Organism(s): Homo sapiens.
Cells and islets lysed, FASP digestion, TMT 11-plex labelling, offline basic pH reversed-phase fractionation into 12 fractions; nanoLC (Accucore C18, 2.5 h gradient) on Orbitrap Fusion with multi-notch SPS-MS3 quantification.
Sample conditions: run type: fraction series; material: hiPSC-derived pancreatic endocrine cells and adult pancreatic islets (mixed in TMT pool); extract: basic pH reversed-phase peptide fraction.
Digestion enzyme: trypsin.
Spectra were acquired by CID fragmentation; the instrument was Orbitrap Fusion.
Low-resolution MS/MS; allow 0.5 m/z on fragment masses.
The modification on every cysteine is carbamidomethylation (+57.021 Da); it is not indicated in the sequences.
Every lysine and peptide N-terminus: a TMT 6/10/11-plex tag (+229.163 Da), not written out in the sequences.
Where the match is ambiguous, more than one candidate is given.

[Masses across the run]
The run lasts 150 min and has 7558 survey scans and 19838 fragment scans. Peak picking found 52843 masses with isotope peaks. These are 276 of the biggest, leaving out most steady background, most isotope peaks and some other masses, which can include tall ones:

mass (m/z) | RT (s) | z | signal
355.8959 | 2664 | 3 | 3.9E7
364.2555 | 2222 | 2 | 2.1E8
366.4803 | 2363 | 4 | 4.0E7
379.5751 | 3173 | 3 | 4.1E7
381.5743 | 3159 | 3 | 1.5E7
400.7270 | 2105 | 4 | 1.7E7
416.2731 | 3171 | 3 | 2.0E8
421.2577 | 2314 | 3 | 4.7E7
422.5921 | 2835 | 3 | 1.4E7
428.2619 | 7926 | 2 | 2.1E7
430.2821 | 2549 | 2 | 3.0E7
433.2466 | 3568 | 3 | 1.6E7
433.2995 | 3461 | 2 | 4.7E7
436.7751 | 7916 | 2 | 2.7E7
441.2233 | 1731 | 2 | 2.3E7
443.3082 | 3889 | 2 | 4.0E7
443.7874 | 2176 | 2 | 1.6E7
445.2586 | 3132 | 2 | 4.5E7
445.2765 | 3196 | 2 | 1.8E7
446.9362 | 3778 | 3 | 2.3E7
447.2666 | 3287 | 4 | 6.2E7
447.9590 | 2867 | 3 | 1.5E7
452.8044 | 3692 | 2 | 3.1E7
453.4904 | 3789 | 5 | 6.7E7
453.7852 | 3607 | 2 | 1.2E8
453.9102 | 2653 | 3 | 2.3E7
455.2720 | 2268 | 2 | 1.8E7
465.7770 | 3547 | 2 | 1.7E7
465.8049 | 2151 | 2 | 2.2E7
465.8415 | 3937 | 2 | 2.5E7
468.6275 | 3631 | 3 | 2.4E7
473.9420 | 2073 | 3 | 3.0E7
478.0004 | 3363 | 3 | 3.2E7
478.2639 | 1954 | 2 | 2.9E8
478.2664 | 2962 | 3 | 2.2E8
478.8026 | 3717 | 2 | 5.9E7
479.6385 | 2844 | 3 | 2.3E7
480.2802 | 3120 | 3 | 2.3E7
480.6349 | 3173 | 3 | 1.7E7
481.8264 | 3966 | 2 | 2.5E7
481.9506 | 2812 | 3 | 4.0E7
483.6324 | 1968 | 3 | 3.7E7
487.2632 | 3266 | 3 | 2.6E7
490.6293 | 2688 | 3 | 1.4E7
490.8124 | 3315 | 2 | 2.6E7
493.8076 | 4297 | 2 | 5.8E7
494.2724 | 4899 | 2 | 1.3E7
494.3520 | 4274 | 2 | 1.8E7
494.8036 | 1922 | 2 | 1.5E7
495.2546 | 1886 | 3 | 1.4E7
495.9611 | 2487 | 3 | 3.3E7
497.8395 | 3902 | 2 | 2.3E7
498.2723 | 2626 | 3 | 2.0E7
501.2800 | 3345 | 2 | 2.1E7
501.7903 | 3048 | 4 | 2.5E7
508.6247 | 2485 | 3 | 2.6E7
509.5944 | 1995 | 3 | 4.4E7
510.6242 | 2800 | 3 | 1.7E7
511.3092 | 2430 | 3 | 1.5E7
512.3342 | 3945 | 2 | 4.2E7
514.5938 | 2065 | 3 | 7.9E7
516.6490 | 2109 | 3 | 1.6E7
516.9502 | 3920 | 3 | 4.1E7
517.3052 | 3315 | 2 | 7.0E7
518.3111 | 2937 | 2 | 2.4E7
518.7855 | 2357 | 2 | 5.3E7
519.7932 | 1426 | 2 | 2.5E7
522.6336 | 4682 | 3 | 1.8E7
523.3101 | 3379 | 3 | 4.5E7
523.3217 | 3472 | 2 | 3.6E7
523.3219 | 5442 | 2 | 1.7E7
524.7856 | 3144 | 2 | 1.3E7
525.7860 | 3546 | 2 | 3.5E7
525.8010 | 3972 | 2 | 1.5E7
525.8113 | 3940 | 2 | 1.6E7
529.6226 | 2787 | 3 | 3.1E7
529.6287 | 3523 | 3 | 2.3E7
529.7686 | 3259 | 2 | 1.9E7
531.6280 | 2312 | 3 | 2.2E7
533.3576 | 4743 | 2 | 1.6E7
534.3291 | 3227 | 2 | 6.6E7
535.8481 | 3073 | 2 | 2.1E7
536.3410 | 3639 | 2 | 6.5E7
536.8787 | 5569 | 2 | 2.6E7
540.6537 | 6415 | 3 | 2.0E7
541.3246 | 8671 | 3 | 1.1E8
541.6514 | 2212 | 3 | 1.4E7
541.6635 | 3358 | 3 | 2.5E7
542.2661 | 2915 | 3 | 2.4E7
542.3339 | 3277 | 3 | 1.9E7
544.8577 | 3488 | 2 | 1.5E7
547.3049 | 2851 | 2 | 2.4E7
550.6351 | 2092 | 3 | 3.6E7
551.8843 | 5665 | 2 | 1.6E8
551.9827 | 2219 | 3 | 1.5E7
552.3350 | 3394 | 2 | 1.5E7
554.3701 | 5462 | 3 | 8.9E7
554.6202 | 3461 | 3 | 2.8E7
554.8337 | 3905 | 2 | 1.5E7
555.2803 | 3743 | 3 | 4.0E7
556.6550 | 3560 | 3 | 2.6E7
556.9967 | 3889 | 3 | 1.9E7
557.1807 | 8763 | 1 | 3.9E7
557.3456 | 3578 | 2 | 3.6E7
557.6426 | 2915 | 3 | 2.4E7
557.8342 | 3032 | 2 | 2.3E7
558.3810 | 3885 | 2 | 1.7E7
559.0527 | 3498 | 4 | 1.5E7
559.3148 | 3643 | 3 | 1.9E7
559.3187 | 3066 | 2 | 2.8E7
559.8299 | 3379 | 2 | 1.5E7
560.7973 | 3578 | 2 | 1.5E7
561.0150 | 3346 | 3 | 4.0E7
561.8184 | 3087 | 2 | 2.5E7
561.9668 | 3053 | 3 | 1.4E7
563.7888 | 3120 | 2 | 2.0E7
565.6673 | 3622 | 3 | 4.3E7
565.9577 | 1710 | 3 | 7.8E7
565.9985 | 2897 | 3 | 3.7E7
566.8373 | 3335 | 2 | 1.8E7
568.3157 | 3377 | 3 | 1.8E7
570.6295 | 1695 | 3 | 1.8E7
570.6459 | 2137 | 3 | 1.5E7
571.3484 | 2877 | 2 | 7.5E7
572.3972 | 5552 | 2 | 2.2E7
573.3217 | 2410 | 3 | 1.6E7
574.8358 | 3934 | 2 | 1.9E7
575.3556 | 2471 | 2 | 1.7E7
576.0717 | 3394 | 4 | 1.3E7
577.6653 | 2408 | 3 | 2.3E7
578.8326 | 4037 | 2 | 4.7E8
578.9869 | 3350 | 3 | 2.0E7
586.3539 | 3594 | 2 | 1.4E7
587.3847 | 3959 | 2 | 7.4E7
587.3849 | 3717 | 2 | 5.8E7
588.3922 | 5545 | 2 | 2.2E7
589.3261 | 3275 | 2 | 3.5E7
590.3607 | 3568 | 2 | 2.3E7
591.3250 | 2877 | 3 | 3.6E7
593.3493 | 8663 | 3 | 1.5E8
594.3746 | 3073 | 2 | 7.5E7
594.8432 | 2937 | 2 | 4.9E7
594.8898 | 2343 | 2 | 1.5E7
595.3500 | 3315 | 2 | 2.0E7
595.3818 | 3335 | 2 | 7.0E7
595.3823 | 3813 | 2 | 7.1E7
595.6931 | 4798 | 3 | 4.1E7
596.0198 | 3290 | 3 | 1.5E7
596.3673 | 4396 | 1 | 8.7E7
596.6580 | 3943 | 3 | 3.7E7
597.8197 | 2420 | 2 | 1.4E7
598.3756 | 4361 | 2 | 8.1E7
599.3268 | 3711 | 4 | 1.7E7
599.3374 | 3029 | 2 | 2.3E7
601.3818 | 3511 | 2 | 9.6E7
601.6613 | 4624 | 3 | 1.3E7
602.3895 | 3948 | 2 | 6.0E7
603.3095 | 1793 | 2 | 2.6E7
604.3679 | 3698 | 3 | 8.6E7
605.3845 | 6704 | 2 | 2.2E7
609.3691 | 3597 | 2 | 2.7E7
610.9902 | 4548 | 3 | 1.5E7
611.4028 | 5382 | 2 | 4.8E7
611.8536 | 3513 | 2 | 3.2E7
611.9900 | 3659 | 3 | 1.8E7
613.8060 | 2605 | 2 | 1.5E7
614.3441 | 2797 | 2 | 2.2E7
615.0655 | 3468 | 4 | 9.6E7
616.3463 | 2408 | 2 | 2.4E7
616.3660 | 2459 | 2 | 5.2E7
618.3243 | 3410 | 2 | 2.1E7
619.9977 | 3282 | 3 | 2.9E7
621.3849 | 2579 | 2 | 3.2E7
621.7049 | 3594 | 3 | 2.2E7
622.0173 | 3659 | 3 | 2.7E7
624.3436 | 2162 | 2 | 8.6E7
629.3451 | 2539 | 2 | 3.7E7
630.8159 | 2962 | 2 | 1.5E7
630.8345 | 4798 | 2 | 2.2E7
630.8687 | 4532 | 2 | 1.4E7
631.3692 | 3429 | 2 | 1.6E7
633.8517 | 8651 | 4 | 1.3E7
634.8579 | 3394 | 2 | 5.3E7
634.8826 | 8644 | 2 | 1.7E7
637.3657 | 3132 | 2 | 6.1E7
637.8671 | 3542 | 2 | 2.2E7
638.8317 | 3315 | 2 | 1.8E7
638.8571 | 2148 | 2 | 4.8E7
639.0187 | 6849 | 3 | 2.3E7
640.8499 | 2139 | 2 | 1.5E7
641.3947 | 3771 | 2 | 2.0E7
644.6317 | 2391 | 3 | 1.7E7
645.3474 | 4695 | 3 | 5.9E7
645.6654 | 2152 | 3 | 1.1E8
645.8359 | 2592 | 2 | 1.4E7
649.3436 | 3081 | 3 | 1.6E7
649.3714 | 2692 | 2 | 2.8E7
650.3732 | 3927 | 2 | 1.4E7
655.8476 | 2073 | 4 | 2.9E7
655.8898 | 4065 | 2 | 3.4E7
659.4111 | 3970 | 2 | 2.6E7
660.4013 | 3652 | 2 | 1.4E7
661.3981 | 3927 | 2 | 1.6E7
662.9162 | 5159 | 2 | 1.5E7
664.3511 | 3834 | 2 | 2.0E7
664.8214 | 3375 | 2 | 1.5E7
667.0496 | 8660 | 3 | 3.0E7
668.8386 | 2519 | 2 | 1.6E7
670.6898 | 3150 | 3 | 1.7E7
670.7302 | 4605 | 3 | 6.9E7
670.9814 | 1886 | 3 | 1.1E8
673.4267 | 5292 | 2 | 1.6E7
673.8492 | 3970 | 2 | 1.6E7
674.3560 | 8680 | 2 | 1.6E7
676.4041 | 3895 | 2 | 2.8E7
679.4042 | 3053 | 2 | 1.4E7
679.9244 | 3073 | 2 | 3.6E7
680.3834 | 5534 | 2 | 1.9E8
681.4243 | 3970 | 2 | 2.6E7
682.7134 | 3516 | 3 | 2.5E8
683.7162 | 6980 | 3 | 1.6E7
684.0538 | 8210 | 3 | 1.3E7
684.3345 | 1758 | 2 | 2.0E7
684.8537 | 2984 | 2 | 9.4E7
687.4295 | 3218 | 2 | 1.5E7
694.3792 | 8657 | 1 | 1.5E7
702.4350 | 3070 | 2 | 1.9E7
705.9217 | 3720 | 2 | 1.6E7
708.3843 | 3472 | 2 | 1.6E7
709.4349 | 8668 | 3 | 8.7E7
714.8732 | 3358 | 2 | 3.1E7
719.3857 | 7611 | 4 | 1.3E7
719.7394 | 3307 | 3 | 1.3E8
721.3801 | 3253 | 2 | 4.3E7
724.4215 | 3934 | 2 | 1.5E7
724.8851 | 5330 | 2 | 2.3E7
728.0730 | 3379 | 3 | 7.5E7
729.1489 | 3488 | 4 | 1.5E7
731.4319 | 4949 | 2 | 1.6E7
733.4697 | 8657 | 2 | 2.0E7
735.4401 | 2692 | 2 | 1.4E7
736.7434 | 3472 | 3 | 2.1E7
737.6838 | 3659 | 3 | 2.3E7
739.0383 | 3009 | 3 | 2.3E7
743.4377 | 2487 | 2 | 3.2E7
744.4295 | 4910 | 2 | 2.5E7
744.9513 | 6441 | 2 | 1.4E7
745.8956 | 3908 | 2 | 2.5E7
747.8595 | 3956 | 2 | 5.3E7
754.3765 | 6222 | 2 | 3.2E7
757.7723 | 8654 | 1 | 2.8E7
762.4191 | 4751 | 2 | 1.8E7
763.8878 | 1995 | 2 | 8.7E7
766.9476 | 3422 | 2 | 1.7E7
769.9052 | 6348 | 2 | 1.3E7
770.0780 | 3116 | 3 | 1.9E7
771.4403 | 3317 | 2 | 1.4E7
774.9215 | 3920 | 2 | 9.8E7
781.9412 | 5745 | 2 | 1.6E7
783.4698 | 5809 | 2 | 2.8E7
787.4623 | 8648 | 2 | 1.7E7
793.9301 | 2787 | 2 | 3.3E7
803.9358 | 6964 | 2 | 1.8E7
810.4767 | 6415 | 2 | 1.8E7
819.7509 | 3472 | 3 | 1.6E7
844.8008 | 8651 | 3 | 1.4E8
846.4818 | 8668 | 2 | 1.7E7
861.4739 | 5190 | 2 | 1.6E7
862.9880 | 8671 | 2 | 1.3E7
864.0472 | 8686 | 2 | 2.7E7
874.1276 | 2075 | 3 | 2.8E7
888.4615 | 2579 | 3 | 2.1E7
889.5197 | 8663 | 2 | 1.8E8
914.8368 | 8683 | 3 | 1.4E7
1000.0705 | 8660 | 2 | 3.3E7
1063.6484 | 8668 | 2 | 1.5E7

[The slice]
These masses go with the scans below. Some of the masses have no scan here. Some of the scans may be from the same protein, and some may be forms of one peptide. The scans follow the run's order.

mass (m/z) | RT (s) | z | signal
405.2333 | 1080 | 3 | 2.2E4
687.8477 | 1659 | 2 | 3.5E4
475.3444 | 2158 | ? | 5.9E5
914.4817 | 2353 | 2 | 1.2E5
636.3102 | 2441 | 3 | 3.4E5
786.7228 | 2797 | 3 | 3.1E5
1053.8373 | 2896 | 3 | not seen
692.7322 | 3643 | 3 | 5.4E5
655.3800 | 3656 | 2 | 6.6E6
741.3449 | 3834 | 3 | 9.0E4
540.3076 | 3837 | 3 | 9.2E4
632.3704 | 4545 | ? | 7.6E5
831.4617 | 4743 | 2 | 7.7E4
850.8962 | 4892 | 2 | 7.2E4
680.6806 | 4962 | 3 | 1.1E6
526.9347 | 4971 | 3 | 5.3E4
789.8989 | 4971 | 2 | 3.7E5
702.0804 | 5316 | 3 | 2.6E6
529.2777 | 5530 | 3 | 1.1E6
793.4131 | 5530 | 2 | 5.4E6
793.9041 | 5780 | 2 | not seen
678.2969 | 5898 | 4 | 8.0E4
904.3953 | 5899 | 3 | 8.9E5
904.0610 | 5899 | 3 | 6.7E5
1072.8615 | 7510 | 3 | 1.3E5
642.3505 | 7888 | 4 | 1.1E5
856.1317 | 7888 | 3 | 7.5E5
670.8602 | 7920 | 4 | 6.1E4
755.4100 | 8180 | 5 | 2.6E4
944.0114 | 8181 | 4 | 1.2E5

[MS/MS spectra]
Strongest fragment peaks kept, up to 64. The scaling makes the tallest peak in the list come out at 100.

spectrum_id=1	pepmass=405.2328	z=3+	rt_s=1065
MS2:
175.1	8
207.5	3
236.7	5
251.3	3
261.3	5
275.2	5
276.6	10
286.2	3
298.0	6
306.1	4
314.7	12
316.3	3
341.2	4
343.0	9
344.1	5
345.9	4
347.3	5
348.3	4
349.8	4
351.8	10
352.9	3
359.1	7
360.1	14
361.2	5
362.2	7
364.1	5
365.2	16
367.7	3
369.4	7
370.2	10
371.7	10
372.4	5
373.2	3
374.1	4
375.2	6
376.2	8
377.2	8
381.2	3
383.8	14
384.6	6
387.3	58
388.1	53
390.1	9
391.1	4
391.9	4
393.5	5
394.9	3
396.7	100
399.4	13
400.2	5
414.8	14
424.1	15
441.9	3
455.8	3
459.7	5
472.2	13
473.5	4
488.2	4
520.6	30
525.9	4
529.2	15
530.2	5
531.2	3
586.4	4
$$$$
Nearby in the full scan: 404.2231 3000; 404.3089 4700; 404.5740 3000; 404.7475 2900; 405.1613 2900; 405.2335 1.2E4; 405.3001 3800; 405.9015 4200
Assignment: LNERPAER [0.60]; else none of these [0.40]
From: RNA cytidine acetyltransferase (NAT10, Q9H0A0), if the peptide is right
Peaks accounted for: 175.1 y1 | 314.7 y5 2+ | 343.0 b1 | 371.7 b4 2+ | 375.2 y3 | 399.4 prec-H2O 3+ | 472.2 y4 | 520.6 b7 2+ | 586.4 b3

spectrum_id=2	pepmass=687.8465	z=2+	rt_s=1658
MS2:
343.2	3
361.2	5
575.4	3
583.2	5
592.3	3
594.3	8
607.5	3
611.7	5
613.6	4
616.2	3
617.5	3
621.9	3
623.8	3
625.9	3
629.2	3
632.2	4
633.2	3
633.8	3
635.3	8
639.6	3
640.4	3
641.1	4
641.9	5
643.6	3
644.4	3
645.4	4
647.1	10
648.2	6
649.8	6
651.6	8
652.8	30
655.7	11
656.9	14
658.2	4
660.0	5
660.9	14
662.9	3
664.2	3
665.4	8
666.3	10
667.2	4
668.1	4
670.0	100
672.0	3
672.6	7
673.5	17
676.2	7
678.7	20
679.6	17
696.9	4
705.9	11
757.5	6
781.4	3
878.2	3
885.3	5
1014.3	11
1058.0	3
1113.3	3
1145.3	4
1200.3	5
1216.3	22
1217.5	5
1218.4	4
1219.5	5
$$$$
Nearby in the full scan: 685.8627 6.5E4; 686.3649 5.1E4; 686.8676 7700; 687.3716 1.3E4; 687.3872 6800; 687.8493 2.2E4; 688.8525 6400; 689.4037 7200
Assignment: SYNYQEVSR [0.90]
From: SID1 transmembrane family member 1 (SIDT1, Q9NXL6)
Peaks accounted for: 343.2 y3-H2O | 361.2 y3 | 594.3 b3 | 678.7 prec-H2O 2+ | 757.5 b4 | 781.4 y6 | 1014.3 b6

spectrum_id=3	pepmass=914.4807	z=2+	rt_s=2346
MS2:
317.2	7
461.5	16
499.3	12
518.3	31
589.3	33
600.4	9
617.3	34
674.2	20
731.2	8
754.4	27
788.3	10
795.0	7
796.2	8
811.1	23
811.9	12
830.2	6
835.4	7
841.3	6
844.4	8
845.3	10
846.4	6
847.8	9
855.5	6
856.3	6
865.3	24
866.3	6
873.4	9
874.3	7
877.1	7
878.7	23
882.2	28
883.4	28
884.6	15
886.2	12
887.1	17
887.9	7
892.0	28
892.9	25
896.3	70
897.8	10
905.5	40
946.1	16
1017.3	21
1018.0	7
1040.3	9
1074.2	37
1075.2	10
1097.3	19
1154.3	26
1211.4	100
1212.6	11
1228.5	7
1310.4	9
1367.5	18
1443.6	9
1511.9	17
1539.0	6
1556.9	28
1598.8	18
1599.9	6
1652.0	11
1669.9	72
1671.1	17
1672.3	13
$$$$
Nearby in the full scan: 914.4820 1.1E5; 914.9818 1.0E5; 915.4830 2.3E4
Assignment: SGSGVGGGGTAGPGTGGLPR [0.99]
From: Mitochondrial import receptor subunit TOM70 (TOMM70, O94826)
Peaks accounted for: 317.2 b1 | 499.3 y5 | 518.3 b4 | 589.3 a5 | 600.4 y6 | 617.3 b5 | 674.2 b6 | 731.2 b7 | 754.4 y8 | 788.3 b8 | 811.1 y9 | 845.3 b9 | 846.4 b9 isotope | 865.3 y10-NH3 | 866.3 y10-NH3 isotope | 882.2 y10 | 905.5 prec-H2O 2+ | 946.1 b10 | 1017.3 b11 | 1040.3 y12 | 1074.2 b12 | 1075.2 b12 isotope | 1097.3 y13 | 1154.3 y14 | 1211.4 y15 | 1228.5 b14 | 1310.4 y16 | 1367.5 y17 | 1443.6 b17

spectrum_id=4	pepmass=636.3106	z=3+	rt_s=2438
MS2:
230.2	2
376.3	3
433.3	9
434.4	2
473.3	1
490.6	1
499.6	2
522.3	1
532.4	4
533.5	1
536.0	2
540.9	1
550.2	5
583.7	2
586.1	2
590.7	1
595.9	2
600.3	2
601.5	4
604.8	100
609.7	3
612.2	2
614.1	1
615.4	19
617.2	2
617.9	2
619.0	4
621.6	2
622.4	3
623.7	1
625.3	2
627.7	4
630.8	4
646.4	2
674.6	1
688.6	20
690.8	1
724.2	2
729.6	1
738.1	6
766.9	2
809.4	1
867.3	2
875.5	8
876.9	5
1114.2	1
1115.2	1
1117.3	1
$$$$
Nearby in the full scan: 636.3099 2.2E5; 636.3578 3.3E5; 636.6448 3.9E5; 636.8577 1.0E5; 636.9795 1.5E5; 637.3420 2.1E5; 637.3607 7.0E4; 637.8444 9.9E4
Assignment: RMCCCTYNVGK [0.99]
From: Fibrillin-2 (FBN2, P35556)
Peaks accounted for: 376.3 y1 | 433.3 y2 | 434.4 y2 isotope | 532.4 y3 | 533.5 y3 isotope | 536.0 y7 2+ | 615.4 y8 2+ | 622.4 b7-H2O 2+ | 646.4 y4 | 688.6 b8 2+ | 738.1 b9 2+

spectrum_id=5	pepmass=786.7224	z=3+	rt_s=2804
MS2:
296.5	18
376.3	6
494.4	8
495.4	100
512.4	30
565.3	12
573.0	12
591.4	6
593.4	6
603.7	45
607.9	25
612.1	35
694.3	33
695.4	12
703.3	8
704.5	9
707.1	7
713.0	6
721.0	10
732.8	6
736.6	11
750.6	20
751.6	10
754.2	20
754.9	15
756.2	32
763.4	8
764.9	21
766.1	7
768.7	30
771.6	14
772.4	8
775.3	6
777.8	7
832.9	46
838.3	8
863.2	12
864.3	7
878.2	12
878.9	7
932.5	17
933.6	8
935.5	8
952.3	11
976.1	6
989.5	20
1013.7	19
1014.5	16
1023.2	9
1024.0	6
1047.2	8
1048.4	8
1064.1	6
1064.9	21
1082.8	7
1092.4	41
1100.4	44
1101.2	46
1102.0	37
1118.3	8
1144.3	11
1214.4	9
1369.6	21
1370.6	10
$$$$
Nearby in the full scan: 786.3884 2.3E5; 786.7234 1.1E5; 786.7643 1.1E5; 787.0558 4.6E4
Assignment: TYAESGNAQAAAICEYPRR via the M+1 peak [0.98]
From: Peroxidasin homolog (PXDN, Q92626)
Peaks accounted for: 296.5 y4 2+ | 494.4 b2 | 512.4 b8 2+ | 565.3 b3 | 591.4 y4 | 603.7 y10 2+ | 612.1 b10 2+ | 694.3 b4 | 695.4 b4 isotope | 763.4 b5-H2O | 832.9 y15 2+ | 838.3 b6 | 932.5 y17 2+ | 935.5 b7-NH3 | 1013.7 y18 2+ or b17 2+ | 1092.4 b18 2+

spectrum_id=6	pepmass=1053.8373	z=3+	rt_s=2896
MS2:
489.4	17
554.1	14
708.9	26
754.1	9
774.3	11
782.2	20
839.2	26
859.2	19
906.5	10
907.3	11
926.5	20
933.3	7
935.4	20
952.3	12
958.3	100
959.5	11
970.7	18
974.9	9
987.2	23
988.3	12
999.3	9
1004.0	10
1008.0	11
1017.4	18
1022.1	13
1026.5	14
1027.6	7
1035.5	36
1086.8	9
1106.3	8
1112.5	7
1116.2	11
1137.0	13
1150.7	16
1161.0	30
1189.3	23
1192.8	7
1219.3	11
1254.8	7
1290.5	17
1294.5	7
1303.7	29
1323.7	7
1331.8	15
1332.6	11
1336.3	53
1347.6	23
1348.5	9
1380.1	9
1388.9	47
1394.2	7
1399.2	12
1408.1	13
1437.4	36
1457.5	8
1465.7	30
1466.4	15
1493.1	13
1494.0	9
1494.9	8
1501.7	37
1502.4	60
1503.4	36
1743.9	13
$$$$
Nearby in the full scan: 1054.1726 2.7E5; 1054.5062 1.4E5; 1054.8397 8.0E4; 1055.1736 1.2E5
Assignment: GPP(ox)GPMGPP(ox)GLAGP(ox)PGESGREGAP(ox)GAEGSP(ox)GR [0.50]; else GPP(ox)GPMGP(ox)PGLAGPP(ox)GESGREGAP(ox)GAEGSP(ox)GR [0.25]; else none of these [0.25]
From: Collagen alpha-1(I) chain (COL1A1, P02452), if the peptide is right
Peaks accounted for (first sequence): 554.1 b4 | 708.9 y15 2+ | 774.3 y25 3+ | 782.2 b6 | 839.2 b7 | 859.2 y9 | 935.4 y20 2+ or b19-H2O 2+ | 958.3 y31 3+ | 970.7 y21 2+ | 987.2 y11 | 988.3 y11 isotope | 1086.8 b21 2+ | 1106.3 b10 | 1112.5 y24 2+ | 1116.2 y12 | 1161.0 y25 2+ | 1189.3 y26 2+ | 1219.3 b11 | 1254.8 y27 2+ | 1290.5 b12 | 1294.5 y28-H2O 2+ | 1303.7 y28 2+ | 1331.8 y29 2+ | 1336.3 b27 2+ | 1347.6 b13 | 1348.5 b13 isotope | 1388.9 y30 2+ | 1399.2 b29-H2O 2+ | 1408.1 b29 2+ | 1437.4 y31 2+ | 1493.1 b31 2+ | 1743.9 b17

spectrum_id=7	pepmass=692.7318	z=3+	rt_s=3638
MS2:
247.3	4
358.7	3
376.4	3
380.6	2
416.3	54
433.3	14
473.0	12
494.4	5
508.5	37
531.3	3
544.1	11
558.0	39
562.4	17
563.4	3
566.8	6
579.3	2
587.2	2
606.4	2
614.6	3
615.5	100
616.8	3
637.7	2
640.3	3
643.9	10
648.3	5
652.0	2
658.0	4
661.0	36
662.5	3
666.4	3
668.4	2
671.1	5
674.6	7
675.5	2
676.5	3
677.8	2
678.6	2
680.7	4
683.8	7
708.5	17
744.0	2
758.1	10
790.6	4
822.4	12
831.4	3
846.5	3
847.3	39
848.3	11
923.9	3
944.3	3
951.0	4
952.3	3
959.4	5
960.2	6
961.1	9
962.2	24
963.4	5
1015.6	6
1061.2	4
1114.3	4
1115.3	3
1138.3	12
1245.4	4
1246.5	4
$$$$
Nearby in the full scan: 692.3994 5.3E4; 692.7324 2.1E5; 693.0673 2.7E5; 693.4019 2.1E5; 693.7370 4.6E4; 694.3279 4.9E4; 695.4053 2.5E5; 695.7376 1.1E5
Assignment: KEDIAVN(deam)GEVEGK [0.99]
From: Neurofilament medium polypeptide (NEFM, P07197)
Peaks accounted for: 376.4 y1 | 416.3 b3 2+ | 433.3 y2 | 473.0 b4 2+ or y7-H2O 2+ | 508.5 b5 2+ | 531.3 y8 2+ | 544.1 y3-H2O | 558.0 b6 2+ | 562.4 y3 | 563.4 y3 isotope | 566.8 y9 2+ | 587.2 b1 | 615.5 b7 2+ | 643.9 b8 2+ | 661.0 y4 | 680.7 y11 2+ | 708.5 b9 2+ | 758.1 b10 2+ | 822.4 b11 2+ | 831.4 b3 | 847.3 y6 | 848.3 y6 isotope | 962.2 y7 | 963.4 y7 isotope | 1015.6 b5

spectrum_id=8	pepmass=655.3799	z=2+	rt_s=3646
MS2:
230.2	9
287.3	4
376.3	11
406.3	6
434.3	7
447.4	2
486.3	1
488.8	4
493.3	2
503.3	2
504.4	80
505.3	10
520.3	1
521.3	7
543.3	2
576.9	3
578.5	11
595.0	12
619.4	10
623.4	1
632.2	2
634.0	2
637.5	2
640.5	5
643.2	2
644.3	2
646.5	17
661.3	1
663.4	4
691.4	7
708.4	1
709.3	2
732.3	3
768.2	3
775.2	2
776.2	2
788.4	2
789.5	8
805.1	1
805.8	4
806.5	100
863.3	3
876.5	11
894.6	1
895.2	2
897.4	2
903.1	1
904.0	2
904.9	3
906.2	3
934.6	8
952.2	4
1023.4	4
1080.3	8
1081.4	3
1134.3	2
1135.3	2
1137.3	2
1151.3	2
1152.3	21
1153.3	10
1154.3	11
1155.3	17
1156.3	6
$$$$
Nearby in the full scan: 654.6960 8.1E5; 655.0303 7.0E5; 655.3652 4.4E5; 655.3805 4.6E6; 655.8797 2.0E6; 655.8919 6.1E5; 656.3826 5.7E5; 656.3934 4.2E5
Assignment: GFSGLDGAK [0.99]
From: Collagen alpha-1(I) chain (COL1A1, P02452)
Peaks accounted for: 287.3 b1 | 376.3 y1 | 406.3 a2 | 434.3 b2 | 447.4 y2 | 493.3 a3 | 503.3 b3-H2O | 504.4 y3 | 505.3 y3 isotope | 521.3 b3 | 578.5 b4 | 619.4 y4 | 646.5 prec-H2O 2+ | 691.4 b5 | 789.5 y6 | 806.5 b6 | 863.3 b7 | 876.5 y7 | 934.6 b8

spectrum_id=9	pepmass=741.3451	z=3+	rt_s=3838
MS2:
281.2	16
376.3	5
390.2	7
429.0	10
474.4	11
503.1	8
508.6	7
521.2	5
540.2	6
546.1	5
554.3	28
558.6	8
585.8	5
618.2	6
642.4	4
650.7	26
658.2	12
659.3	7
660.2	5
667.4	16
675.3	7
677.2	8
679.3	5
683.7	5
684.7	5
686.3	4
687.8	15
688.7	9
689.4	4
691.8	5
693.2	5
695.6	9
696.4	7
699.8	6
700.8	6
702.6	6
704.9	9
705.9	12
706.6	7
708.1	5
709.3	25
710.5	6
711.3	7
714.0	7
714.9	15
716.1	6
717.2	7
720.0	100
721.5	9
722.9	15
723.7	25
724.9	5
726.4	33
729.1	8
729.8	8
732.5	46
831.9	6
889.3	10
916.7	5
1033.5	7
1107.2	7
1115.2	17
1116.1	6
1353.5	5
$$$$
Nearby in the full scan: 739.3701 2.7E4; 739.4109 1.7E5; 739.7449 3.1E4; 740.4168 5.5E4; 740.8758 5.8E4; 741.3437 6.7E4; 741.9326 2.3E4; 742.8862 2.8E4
Assignment: GSFHCECPEGLTLDGTGR [0.98]
From: Fibrillin-2 (FBN2, P35556)
Peaks accounted for: 390.2 y4 | 474.4 b6 2+ | 503.1 b3-H2O | 521.2 b3 | 554.3 b7 2+ | 558.6 y11 2+ | 618.2 y6 | 658.2 b4 | 667.4 b9 2+ | 695.6 b10 2+ | 702.6 y13 2+ | 889.3 y9 | 916.7 b14 2+ | 1107.2 b7 | 1115.2 y11 | 1116.1 y11 isotope

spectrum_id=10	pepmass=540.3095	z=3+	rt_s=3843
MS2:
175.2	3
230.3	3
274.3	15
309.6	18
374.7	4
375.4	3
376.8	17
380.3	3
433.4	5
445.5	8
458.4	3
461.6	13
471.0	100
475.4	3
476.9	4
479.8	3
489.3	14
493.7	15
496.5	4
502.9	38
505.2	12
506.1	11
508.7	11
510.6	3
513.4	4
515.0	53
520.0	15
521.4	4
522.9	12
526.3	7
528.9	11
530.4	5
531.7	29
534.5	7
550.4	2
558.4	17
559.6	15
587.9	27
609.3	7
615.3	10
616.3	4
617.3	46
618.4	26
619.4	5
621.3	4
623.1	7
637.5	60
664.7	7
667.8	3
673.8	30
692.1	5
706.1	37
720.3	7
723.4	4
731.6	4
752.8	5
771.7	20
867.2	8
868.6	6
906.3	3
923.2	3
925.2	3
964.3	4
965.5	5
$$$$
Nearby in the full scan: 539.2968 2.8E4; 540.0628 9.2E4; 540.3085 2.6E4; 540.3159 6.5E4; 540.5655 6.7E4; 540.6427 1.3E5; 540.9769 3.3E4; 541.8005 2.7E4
Assignment: TNLPPDHLVEVR [0.99]
From: Oxysterol-binding protein-related protein 11 (OSBPL11, Q9BXB4)
Peaks accounted for: 175.2 y1 | 274.3 y2 | 376.8 y6 2+ | 445.5 b2 | 493.7 b7-H2O 2+ | 502.9 b7 2+ | 530.4 a3 | 531.7 y9 2+ | 558.4 b3 | 587.9 y10 2+ | 615.3 y5 | 616.3 y5 isotope | 637.5 b4-H2O | 673.8 b10 2+

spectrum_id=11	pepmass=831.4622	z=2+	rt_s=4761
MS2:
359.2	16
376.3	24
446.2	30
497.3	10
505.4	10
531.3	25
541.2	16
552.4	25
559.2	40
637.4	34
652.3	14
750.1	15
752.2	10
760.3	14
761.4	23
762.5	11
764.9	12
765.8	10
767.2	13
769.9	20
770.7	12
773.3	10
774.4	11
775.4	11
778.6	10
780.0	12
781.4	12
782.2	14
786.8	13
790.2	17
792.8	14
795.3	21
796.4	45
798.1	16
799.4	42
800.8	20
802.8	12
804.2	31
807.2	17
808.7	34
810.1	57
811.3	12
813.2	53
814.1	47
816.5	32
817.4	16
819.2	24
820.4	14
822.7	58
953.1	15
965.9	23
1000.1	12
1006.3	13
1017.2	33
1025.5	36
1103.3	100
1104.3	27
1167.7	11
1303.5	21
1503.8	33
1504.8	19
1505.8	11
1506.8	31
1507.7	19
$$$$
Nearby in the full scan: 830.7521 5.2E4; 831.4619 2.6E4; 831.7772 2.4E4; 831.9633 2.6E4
Assignment: ESLPPEQFEK [0.99]
From: Peroxisomal biogenesis factor 19 (PEX19, P40855)
Peaks accounted for: 359.2 b1 | 376.3 y1 | 446.2 b2 | 505.4 y2 | 531.3 a3 | 541.2 b3-H2O | 552.4 y7 2+ | 559.2 b3 | 652.3 y3 | 822.7 prec-H2O 2+ | 1006.3 y6 | 1103.3 y7 | 1104.3 y7 isotope | 1303.5 y9

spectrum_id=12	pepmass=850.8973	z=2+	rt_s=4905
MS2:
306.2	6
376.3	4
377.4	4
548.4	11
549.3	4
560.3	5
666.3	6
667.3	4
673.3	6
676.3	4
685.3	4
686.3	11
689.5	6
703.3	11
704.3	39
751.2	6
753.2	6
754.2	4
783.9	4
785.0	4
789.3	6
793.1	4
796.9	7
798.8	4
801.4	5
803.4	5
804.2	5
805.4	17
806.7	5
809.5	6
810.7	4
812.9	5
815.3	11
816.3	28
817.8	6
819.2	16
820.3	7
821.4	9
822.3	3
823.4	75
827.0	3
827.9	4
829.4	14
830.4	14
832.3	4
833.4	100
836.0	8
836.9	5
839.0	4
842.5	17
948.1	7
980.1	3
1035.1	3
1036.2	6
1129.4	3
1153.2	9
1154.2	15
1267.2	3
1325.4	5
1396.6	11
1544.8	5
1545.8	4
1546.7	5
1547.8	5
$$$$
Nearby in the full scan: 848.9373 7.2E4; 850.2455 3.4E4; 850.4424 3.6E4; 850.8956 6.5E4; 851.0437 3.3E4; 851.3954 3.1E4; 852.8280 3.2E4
Assignment: FCESPTSDLEMR [0.90]
From: Zinc finger protein 608 (ZNF608, Q9ULD9)
Peaks accounted for: 306.2 y2 | 548.4 y4 | 549.3 y4 isotope | 666.3 b3 | 753.2 b4 | 832.3 b5-H2O | 833.4 y7-H2O or b5-NH3 | 1153.2 b8

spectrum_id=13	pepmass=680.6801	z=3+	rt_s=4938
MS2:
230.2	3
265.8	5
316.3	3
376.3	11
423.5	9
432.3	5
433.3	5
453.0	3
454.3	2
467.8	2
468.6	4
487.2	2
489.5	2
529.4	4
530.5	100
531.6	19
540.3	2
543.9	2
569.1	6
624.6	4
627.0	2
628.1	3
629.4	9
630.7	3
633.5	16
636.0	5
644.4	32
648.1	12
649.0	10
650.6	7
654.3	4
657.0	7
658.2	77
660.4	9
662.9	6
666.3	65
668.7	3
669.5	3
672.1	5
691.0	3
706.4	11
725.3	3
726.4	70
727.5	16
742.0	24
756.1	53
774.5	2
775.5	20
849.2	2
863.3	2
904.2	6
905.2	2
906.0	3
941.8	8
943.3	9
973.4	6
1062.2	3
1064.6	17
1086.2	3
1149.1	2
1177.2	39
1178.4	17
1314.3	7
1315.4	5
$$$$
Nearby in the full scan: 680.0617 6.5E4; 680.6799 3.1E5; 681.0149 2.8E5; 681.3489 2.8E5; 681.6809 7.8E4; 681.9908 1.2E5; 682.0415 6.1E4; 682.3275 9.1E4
Assignment: WDEDECIHPVPGK [0.99]
From: Fibrillin-2 (FBN2, P35556)
Peaks accounted for: 265.8 y3 2+ | 376.3 y1 | 432.3 y6 2+ | 530.5 y3 | 531.6 y3 isotope | 569.1 y8 2+ | 629.4 y4 | 633.5 y9 2+ | 658.2 b8 2+ | 660.4 b3 | 691.0 y10 2+ | 706.4 b9 2+ | 726.4 y5 | 727.5 y5 isotope | 756.1 b10 2+ | 775.5 b4 | 1064.6 b6

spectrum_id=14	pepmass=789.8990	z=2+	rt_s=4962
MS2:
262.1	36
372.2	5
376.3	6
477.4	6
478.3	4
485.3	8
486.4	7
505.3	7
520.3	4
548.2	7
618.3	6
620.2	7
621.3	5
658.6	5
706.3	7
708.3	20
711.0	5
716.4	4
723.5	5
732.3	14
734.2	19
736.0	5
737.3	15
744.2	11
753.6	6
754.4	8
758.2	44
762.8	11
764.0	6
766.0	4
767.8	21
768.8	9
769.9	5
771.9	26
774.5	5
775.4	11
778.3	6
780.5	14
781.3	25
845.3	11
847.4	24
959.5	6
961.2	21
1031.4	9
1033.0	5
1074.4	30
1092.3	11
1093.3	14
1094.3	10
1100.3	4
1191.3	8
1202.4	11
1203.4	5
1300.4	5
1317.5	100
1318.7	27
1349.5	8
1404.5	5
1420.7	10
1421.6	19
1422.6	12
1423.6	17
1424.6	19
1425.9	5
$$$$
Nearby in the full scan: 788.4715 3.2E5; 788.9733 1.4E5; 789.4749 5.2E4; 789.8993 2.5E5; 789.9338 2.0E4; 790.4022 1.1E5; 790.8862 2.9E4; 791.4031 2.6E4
Assignment: GTCWLNIQDSR [0.99]
From: Fibrillin-2 (FBN2, P35556)
Peaks accounted for: 262.1 y2 | 505.3 y4 | 520.3 a3 | 548.2 b3 | 618.3 y5 | 706.3 a4 | 716.4 b4-H2O | 732.3 y6 | 734.2 b4 | 780.5 prec-H2O 2+ | 845.3 y7 | 847.4 b5 | 961.2 b6 | 1031.4 y8 | 1074.4 b7 | 1191.3 y9 | 1202.4 b8 | 1203.4 b8 isotope | 1300.4 b9-NH3 | 1317.5 b9 | 1318.7 b9 isotope | 1404.5 b10

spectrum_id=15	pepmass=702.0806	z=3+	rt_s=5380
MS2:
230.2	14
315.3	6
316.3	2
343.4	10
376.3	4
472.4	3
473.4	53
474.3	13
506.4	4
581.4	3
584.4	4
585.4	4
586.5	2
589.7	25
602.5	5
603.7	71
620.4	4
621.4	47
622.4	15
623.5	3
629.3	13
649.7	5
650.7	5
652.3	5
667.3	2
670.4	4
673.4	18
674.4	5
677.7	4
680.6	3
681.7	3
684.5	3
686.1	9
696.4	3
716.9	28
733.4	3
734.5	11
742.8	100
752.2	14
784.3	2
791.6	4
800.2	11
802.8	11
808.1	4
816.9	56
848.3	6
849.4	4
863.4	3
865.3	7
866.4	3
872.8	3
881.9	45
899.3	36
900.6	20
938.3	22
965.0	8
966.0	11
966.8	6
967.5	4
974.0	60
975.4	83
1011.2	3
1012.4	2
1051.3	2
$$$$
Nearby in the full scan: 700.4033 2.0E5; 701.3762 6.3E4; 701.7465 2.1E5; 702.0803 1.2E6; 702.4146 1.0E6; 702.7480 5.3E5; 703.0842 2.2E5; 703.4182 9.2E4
Assignment: IYDLNKPEAEPK [0.99]
From: Serine-threonine kinase receptor-associated protein (STRAP, Q9Y3F4)
Peaks accounted for: 315.3 a1 | 343.4 b1 | 376.3 y1 | 473.4 y2 | 474.3 y2 isotope | 506.4 b2 | 584.4 y3-H2O | 585.4 y3-NH3 | 602.5 y3 | 603.7 b6 2+ | 621.4 b3 | 622.4 b3 isotope | 629.3 y7 2+ | 673.4 y4 | 674.4 y4 isotope | 686.1 y8 2+ | 716.9 b8 2+ | 734.5 b4 | 742.8 y9 2+ | 752.2 b9 2+ | 800.2 y10 2+ | 816.9 b10 2+ | 881.9 y11 2+ | 899.3 y6

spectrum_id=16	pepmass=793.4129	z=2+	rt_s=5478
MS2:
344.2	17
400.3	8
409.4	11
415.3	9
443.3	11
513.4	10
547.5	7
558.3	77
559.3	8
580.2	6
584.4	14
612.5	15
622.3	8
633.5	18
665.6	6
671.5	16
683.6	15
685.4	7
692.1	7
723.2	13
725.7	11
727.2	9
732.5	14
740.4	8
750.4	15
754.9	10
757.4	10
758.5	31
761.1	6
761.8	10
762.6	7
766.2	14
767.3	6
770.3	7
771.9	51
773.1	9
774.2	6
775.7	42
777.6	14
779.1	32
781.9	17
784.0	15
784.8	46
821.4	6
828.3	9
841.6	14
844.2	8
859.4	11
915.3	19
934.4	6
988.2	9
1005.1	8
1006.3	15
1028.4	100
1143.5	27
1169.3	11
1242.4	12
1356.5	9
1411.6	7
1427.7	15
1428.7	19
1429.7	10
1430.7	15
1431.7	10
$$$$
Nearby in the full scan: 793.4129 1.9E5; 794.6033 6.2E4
Assignment: NVDLSTFYQNR [0.99]
From: Mitochondrial import receptor subunit TOM70 (TOMM70, O94826)
Peaks accounted for: 344.2 b1 | 415.3 a2 | 443.3 b2 | 558.3 b3 | 559.3 b3 isotope | 580.2 y4 | 671.5 b4 | 727.2 y5 | 740.4 b5-H2O | 758.5 b5 | 784.8 prec-H2O 2+ | 828.3 y6 | 859.4 b6 | 915.3 y7 | 1028.4 y8 | 1143.5 y9 | 1242.4 y10 | 1411.6 b10

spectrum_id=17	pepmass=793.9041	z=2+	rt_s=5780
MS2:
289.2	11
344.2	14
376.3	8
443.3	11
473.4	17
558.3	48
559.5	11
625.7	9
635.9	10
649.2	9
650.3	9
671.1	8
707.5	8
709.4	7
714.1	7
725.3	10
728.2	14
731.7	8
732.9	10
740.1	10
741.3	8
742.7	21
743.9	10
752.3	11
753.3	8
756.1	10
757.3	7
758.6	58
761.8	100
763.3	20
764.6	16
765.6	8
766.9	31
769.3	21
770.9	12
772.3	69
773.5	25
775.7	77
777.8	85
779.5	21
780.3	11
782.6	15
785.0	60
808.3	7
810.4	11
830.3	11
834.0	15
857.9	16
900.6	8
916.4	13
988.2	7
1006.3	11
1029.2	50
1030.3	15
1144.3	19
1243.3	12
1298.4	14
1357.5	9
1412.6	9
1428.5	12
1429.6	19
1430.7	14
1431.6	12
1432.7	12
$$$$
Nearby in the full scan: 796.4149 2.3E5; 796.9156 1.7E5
Against scan 16, this peptide measures about 0.98 Da heavier. The peaks in common include scan 16's b1, b2, b3, b4 and b5.
Assignment: NVDLSTFYQ(deam)NR [0.90]; else NVDLSTFYQN(deam)R [0.05]
From: Mitochondrial import receptor subunit TOM70 (TOMM70, O94826)
Peaks accounted for (first sequence): 289.2 y2 | 344.2 b1 | 443.3 b2 | 558.3 b3 | 671.1 b4 | 728.2 y5 | 758.6 b5 | 785.0 prec-H2O 2+ | 916.4 y7 | 988.2 b7-H2O | 1006.3 b7 | 1029.2 y8 | 1030.3 y8 isotope | 1144.3 y9 | 1243.3 y10 | 1298.4 b9 | 1412.6 b10

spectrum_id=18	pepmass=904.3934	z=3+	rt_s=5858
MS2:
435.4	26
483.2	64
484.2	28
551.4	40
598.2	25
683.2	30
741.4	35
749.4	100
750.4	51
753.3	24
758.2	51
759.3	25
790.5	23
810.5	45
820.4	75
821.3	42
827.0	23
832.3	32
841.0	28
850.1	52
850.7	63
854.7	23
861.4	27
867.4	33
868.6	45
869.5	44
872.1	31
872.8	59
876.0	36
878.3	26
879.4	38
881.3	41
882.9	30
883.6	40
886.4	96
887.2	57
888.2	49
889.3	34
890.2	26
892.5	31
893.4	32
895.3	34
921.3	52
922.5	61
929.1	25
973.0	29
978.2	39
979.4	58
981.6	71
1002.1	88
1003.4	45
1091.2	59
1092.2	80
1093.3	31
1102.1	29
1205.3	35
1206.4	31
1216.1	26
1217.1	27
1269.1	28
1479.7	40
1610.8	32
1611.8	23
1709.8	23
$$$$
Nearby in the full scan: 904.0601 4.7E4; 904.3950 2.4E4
Assignment: GFSLDATGLNCEDVDECDGNHR via the M+1 peak [0.70]; else GFSLDATGLN(deam)CEDVDECDGNHR [0.05]; else none of these [0.25]
From: Fibrillin-2 (FBN2, P35556), if the peptide is right
Peaks accounted for (first sequence): 483.2 y4 | 484.2 y4 isotope | 598.2 y5 | 683.2 b11 2+ | 749.4 b5 | 750.4 b5 isotope | 753.3 y12 2+ | 758.2 y6 | 759.3 y6 isotope | 810.5 y13 2+ | 820.4 b6 | 821.3 b6 isotope | 854.7 b14 2+ | 895.3 y15 2+ | 921.3 b7 | 978.2 b8 | 981.6 y17 2+ | 1002.1 y8 | 1216.1 y10

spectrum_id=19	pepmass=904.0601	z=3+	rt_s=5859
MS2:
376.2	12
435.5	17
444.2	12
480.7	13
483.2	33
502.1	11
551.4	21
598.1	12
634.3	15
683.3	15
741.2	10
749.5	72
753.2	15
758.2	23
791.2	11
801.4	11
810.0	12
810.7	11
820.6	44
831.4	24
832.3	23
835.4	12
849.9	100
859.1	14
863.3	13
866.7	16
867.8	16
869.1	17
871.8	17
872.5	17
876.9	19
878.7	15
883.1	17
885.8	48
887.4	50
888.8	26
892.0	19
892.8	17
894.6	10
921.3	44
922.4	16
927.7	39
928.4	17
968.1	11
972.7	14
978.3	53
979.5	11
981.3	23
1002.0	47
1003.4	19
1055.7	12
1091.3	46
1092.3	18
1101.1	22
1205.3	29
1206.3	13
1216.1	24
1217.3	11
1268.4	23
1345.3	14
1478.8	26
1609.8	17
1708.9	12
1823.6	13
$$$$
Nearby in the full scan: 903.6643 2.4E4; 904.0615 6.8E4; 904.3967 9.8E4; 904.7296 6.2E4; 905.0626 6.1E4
Assignment: GFSLDATGLNCEDVDECDGNHR [0.99]
From: Fibrillin-2 (FBN2, P35556)
Peaks accounted for: 444.2 y7 2+ | 483.2 y4 | 598.1 y5 | 634.3 b4 | 683.3 b11 2+ | 753.2 y12 2+ | 758.2 y6 | 810.0 y13 2+ | 866.7 y14 2+ | 869.1 y7-H2O | 887.4 y7 | 921.3 b7 | 922.4 b7 isotope | 978.3 b8 | 981.3 y17 2+ | 1002.0 y8 | 1091.3 b9 | 1092.3 b9 isotope | 1101.1 y9 | 1205.3 b10 | 1206.3 b10 isotope | 1216.1 y10 | 1217.3 y10 isotope | 1268.4 b21 2+ | 1345.3 y11 | 1823.6 b15

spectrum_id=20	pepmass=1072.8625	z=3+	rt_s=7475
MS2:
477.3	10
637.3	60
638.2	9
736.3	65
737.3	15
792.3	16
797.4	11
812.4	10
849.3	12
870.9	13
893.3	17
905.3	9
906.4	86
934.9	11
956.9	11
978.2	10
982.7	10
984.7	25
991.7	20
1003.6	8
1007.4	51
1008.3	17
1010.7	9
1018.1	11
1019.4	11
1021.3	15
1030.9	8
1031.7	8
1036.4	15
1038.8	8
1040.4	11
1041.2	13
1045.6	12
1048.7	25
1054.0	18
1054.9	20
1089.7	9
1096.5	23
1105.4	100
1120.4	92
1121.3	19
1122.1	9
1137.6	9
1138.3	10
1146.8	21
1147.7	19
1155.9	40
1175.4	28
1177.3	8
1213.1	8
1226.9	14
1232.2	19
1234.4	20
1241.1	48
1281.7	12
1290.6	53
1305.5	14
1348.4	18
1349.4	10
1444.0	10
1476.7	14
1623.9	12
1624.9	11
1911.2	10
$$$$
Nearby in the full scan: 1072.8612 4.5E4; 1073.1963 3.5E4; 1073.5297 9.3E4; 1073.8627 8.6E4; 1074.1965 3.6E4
Assignment: TGPCFTQVNNQM(ox)CQGQLTGIVCTK [0.99]
From: Fibrillin-2 (FBN2, P35556)
Peaks accounted for: 477.3 y2 | 637.3 y3 | 638.2 y3 isotope | 736.3 y4 | 737.3 y4 isotope | 792.3 b5 | 797.4 y12 2+ | 812.4 b12 2+ | 849.3 y5 | 870.9 y13 2+ | 893.3 b6 | 906.4 y6 | 934.9 y14 2+ | 984.7 b15 2+ | 991.7 y15 2+ | 1007.4 y7 | 1008.3 y7 isotope | 1021.3 b7 | 1048.7 b16 2+ or y16 2+ | 1096.5 b17-H2O 2+ | 1105.4 b17 2+ | 1120.4 y8 or b8 | 1146.8 b18-H2O 2+ | 1155.9 b18 2+ | 1175.4 b19-H2O 2+ | 1213.1 y19 2+ | 1232.2 b20-H2O 2+ | 1234.4 b9 | 1241.1 b20 2+ | 1281.7 b21-H2O 2+ | 1290.6 b21 2+ | 1305.5 y10 | 1348.4 b10 | 1349.4 b10 isotope | 1444.0 y23 2+ | 1476.7 b11

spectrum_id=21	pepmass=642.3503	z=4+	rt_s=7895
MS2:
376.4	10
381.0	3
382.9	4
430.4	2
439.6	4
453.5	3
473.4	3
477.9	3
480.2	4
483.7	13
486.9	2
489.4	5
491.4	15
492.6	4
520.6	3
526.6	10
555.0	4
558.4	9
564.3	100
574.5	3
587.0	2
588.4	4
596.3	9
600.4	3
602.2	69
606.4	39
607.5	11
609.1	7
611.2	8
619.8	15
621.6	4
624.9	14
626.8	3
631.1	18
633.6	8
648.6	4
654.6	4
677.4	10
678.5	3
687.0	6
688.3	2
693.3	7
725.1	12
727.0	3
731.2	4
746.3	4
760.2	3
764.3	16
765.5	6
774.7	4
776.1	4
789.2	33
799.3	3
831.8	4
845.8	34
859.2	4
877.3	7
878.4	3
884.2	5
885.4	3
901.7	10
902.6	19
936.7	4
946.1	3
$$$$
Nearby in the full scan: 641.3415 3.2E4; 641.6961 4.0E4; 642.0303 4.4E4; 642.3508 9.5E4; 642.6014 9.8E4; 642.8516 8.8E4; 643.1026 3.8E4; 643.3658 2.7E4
Assignment: ALWCSEDKQILSADDK [0.99]
From: Serine-threonine kinase receptor-associated protein (STRAP, Q9Y3F4)
Peaks accounted for: 376.4 y1 | 491.4 y2 | 492.6 y2 isotope | 600.4 b3 | 606.4 y3 | 607.5 y3 isotope | 677.4 y4 | 678.5 y4 isotope | 725.1 b8 2+ | 764.3 y5 | 789.2 b9 2+ | 845.8 b10 2+

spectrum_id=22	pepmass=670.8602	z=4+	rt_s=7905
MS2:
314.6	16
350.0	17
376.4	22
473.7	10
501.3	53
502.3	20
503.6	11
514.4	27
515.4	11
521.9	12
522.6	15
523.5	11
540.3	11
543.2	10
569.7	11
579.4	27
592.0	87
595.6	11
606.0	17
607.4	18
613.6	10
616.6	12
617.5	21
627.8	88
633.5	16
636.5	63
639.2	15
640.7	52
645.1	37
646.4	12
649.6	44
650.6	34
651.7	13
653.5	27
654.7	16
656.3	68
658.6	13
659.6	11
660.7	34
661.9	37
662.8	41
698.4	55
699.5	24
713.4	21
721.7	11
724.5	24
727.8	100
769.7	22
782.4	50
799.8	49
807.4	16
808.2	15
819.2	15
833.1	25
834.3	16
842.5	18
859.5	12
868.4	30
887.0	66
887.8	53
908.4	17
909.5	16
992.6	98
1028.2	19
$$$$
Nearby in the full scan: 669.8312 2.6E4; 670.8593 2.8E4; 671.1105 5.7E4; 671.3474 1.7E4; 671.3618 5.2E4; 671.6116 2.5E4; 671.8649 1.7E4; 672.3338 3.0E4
Assignment: GQVLAPLPLHGVADHLGCDPQTR [0.99]
From: E3 ubiquitin-protein ligase RNF130 (RNF130, Q86XS8)
Peaks accounted for: 501.3 y4 | 502.3 y4 isotope | 514.4 b3 | 515.4 b3 isotope | 521.9 y14 3+ | 592.0 y16 3+ | 661.9 y18 3+ | 698.4 b5 | 699.5 b5 isotope | 713.4 y13 2+ | 799.8 b14 2+ | 868.4 b15 2+ | 887.0 y16 2+ | 908.4 b7

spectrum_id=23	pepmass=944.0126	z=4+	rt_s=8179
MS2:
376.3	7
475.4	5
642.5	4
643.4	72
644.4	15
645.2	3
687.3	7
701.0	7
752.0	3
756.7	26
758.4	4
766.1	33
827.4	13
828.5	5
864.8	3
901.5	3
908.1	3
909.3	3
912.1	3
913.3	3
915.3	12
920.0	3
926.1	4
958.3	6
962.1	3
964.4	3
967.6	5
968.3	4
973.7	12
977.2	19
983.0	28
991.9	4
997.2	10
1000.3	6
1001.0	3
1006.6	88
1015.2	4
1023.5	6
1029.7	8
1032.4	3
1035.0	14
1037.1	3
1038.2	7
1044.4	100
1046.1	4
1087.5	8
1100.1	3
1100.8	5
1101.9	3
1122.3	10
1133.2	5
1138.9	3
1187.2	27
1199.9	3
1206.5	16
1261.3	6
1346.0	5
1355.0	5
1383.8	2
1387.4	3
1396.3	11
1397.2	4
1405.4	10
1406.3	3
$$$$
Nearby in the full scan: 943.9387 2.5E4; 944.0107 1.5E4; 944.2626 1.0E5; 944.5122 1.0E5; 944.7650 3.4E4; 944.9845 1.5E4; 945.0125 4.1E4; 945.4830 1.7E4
Assignment: LQTDQAEASKPTWGTQGDFSTTHALPAVK [0.99]
From: Calcium-dependent secretion activator 1 (CADPS, Q9ULU8)
Peaks accounted for: 376.3 y1 | 475.4 y2 | 643.4 y4 | 644.4 y4 isotope | 687.3 b4 | 701.0 y11 2+ | 758.4 y12 2+ | 766.1 b10 2+ | 827.4 y6 | 828.5 y6 isotope | 901.5 y15 2+ | 983.0 b23 3+ | 1006.6 b24 3+ | 1037.1 b15 2+ | 1044.4 b25 3+ | 1122.3 y19 2+ | 1187.2 b18 2+ | 1383.8 y11-NH3 | 1396.3 b22-H2O 2+ | 1405.4 b22 2+

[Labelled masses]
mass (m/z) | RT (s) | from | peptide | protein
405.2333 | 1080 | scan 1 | LNERPAER (uncertain) | NAT10, if the peptide is right
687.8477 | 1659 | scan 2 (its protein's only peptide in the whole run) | SYNYQEVSR | SIDT1 (rests on one peptide)
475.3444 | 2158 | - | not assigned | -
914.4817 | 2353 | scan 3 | SGSGVGGGGTAGPGTGGLPR | TOMM70
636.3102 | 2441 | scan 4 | RMCCCTYNVGK | FBN2
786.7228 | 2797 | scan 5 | TYAESGNAQAAAICEYPRR via the M+1 peak | PXDN
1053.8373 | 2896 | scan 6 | GPP(ox)GPMGPP(ox)GLAGP(ox)PGESGREGAP(ox)GAEGSP(ox)GR (only a guess) | COL1A1, if the peptide is right
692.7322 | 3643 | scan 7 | KEDIAVN(deam)GEVEGK | NEFM
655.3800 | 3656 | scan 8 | GFSGLDGAK | COL1A1
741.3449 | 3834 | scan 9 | GSFHCECPEGLTLDGTGR | FBN2
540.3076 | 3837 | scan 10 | TNLPPDHLVEVR | OSBPL11
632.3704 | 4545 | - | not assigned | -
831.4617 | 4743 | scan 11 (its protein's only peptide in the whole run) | ESLPPEQFEK | PEX19 (rests on one peptide)
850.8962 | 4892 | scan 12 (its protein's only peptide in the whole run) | FCESPTSDLEMR | ZNF608 (rests on one peptide)
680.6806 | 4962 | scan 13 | WDEDECIHPVPGK | FBN2
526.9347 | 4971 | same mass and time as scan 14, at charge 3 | GTCWLNIQDSR | FBN2
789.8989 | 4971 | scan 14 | GTCWLNIQDSR | FBN2
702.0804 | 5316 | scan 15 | IYDLNKPEAEPK | STRAP
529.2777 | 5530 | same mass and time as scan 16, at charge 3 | NVDLSTFYQNR | TOMM70
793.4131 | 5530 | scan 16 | NVDLSTFYQNR | TOMM70
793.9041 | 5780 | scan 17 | NVDLSTFYQ(deam)NR (site uncertain) | TOMM70
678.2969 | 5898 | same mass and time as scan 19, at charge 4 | GFSLDATGLNCEDVDECDGNHR | FBN2
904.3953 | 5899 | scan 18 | GFSLDATGLNCEDVDECDGNHR via the M+1 peak (uncertain) | FBN2, if the peptide is right
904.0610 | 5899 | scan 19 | GFSLDATGLNCEDVDECDGNHR | FBN2
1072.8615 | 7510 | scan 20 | TGPCFTQVNNQM(ox)CQGQLTGIVCTK | FBN2
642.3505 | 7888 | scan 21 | ALWCSEDKQILSADDK | STRAP
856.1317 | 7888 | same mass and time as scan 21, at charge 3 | ALWCSEDKQILSADDK | STRAP
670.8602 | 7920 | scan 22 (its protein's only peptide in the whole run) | GQVLAPLPLHGVADHLGCDPQTR | RNF130 (rests on one peptide)
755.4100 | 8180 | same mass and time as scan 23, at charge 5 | LQTDQAEASKPTWGTQGDFSTTHALPAVK | CADPS
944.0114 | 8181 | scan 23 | LQTDQAEASKPTWGTQGDFSTTHALPAVK | CADPS

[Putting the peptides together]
- Scans 3, 16 and 17: 2 peptides of Mitochondrial import receptor subunit TOM70 (TOMM70, O94826). These scans cover residues 19-38 and 149-159 of its 608 residues.
- Scans 4, 9, 13, 14, 19 and 20: 6 peptides of Fibrillin-2 (FBN2, P35556). These scans cover residues 213-236, 896-906, 976-993, 1007-1019, 1760-1770 and 2602-2623 of its 2912 residues. Scan 18 may belong here too.
- Scans 15 and 21: 2 peptides of Serine-threonine kinase receptor-associated protein (STRAP, Q9Y3F4). These scans cover residues 126-137 and 149-164 of its 350 residues.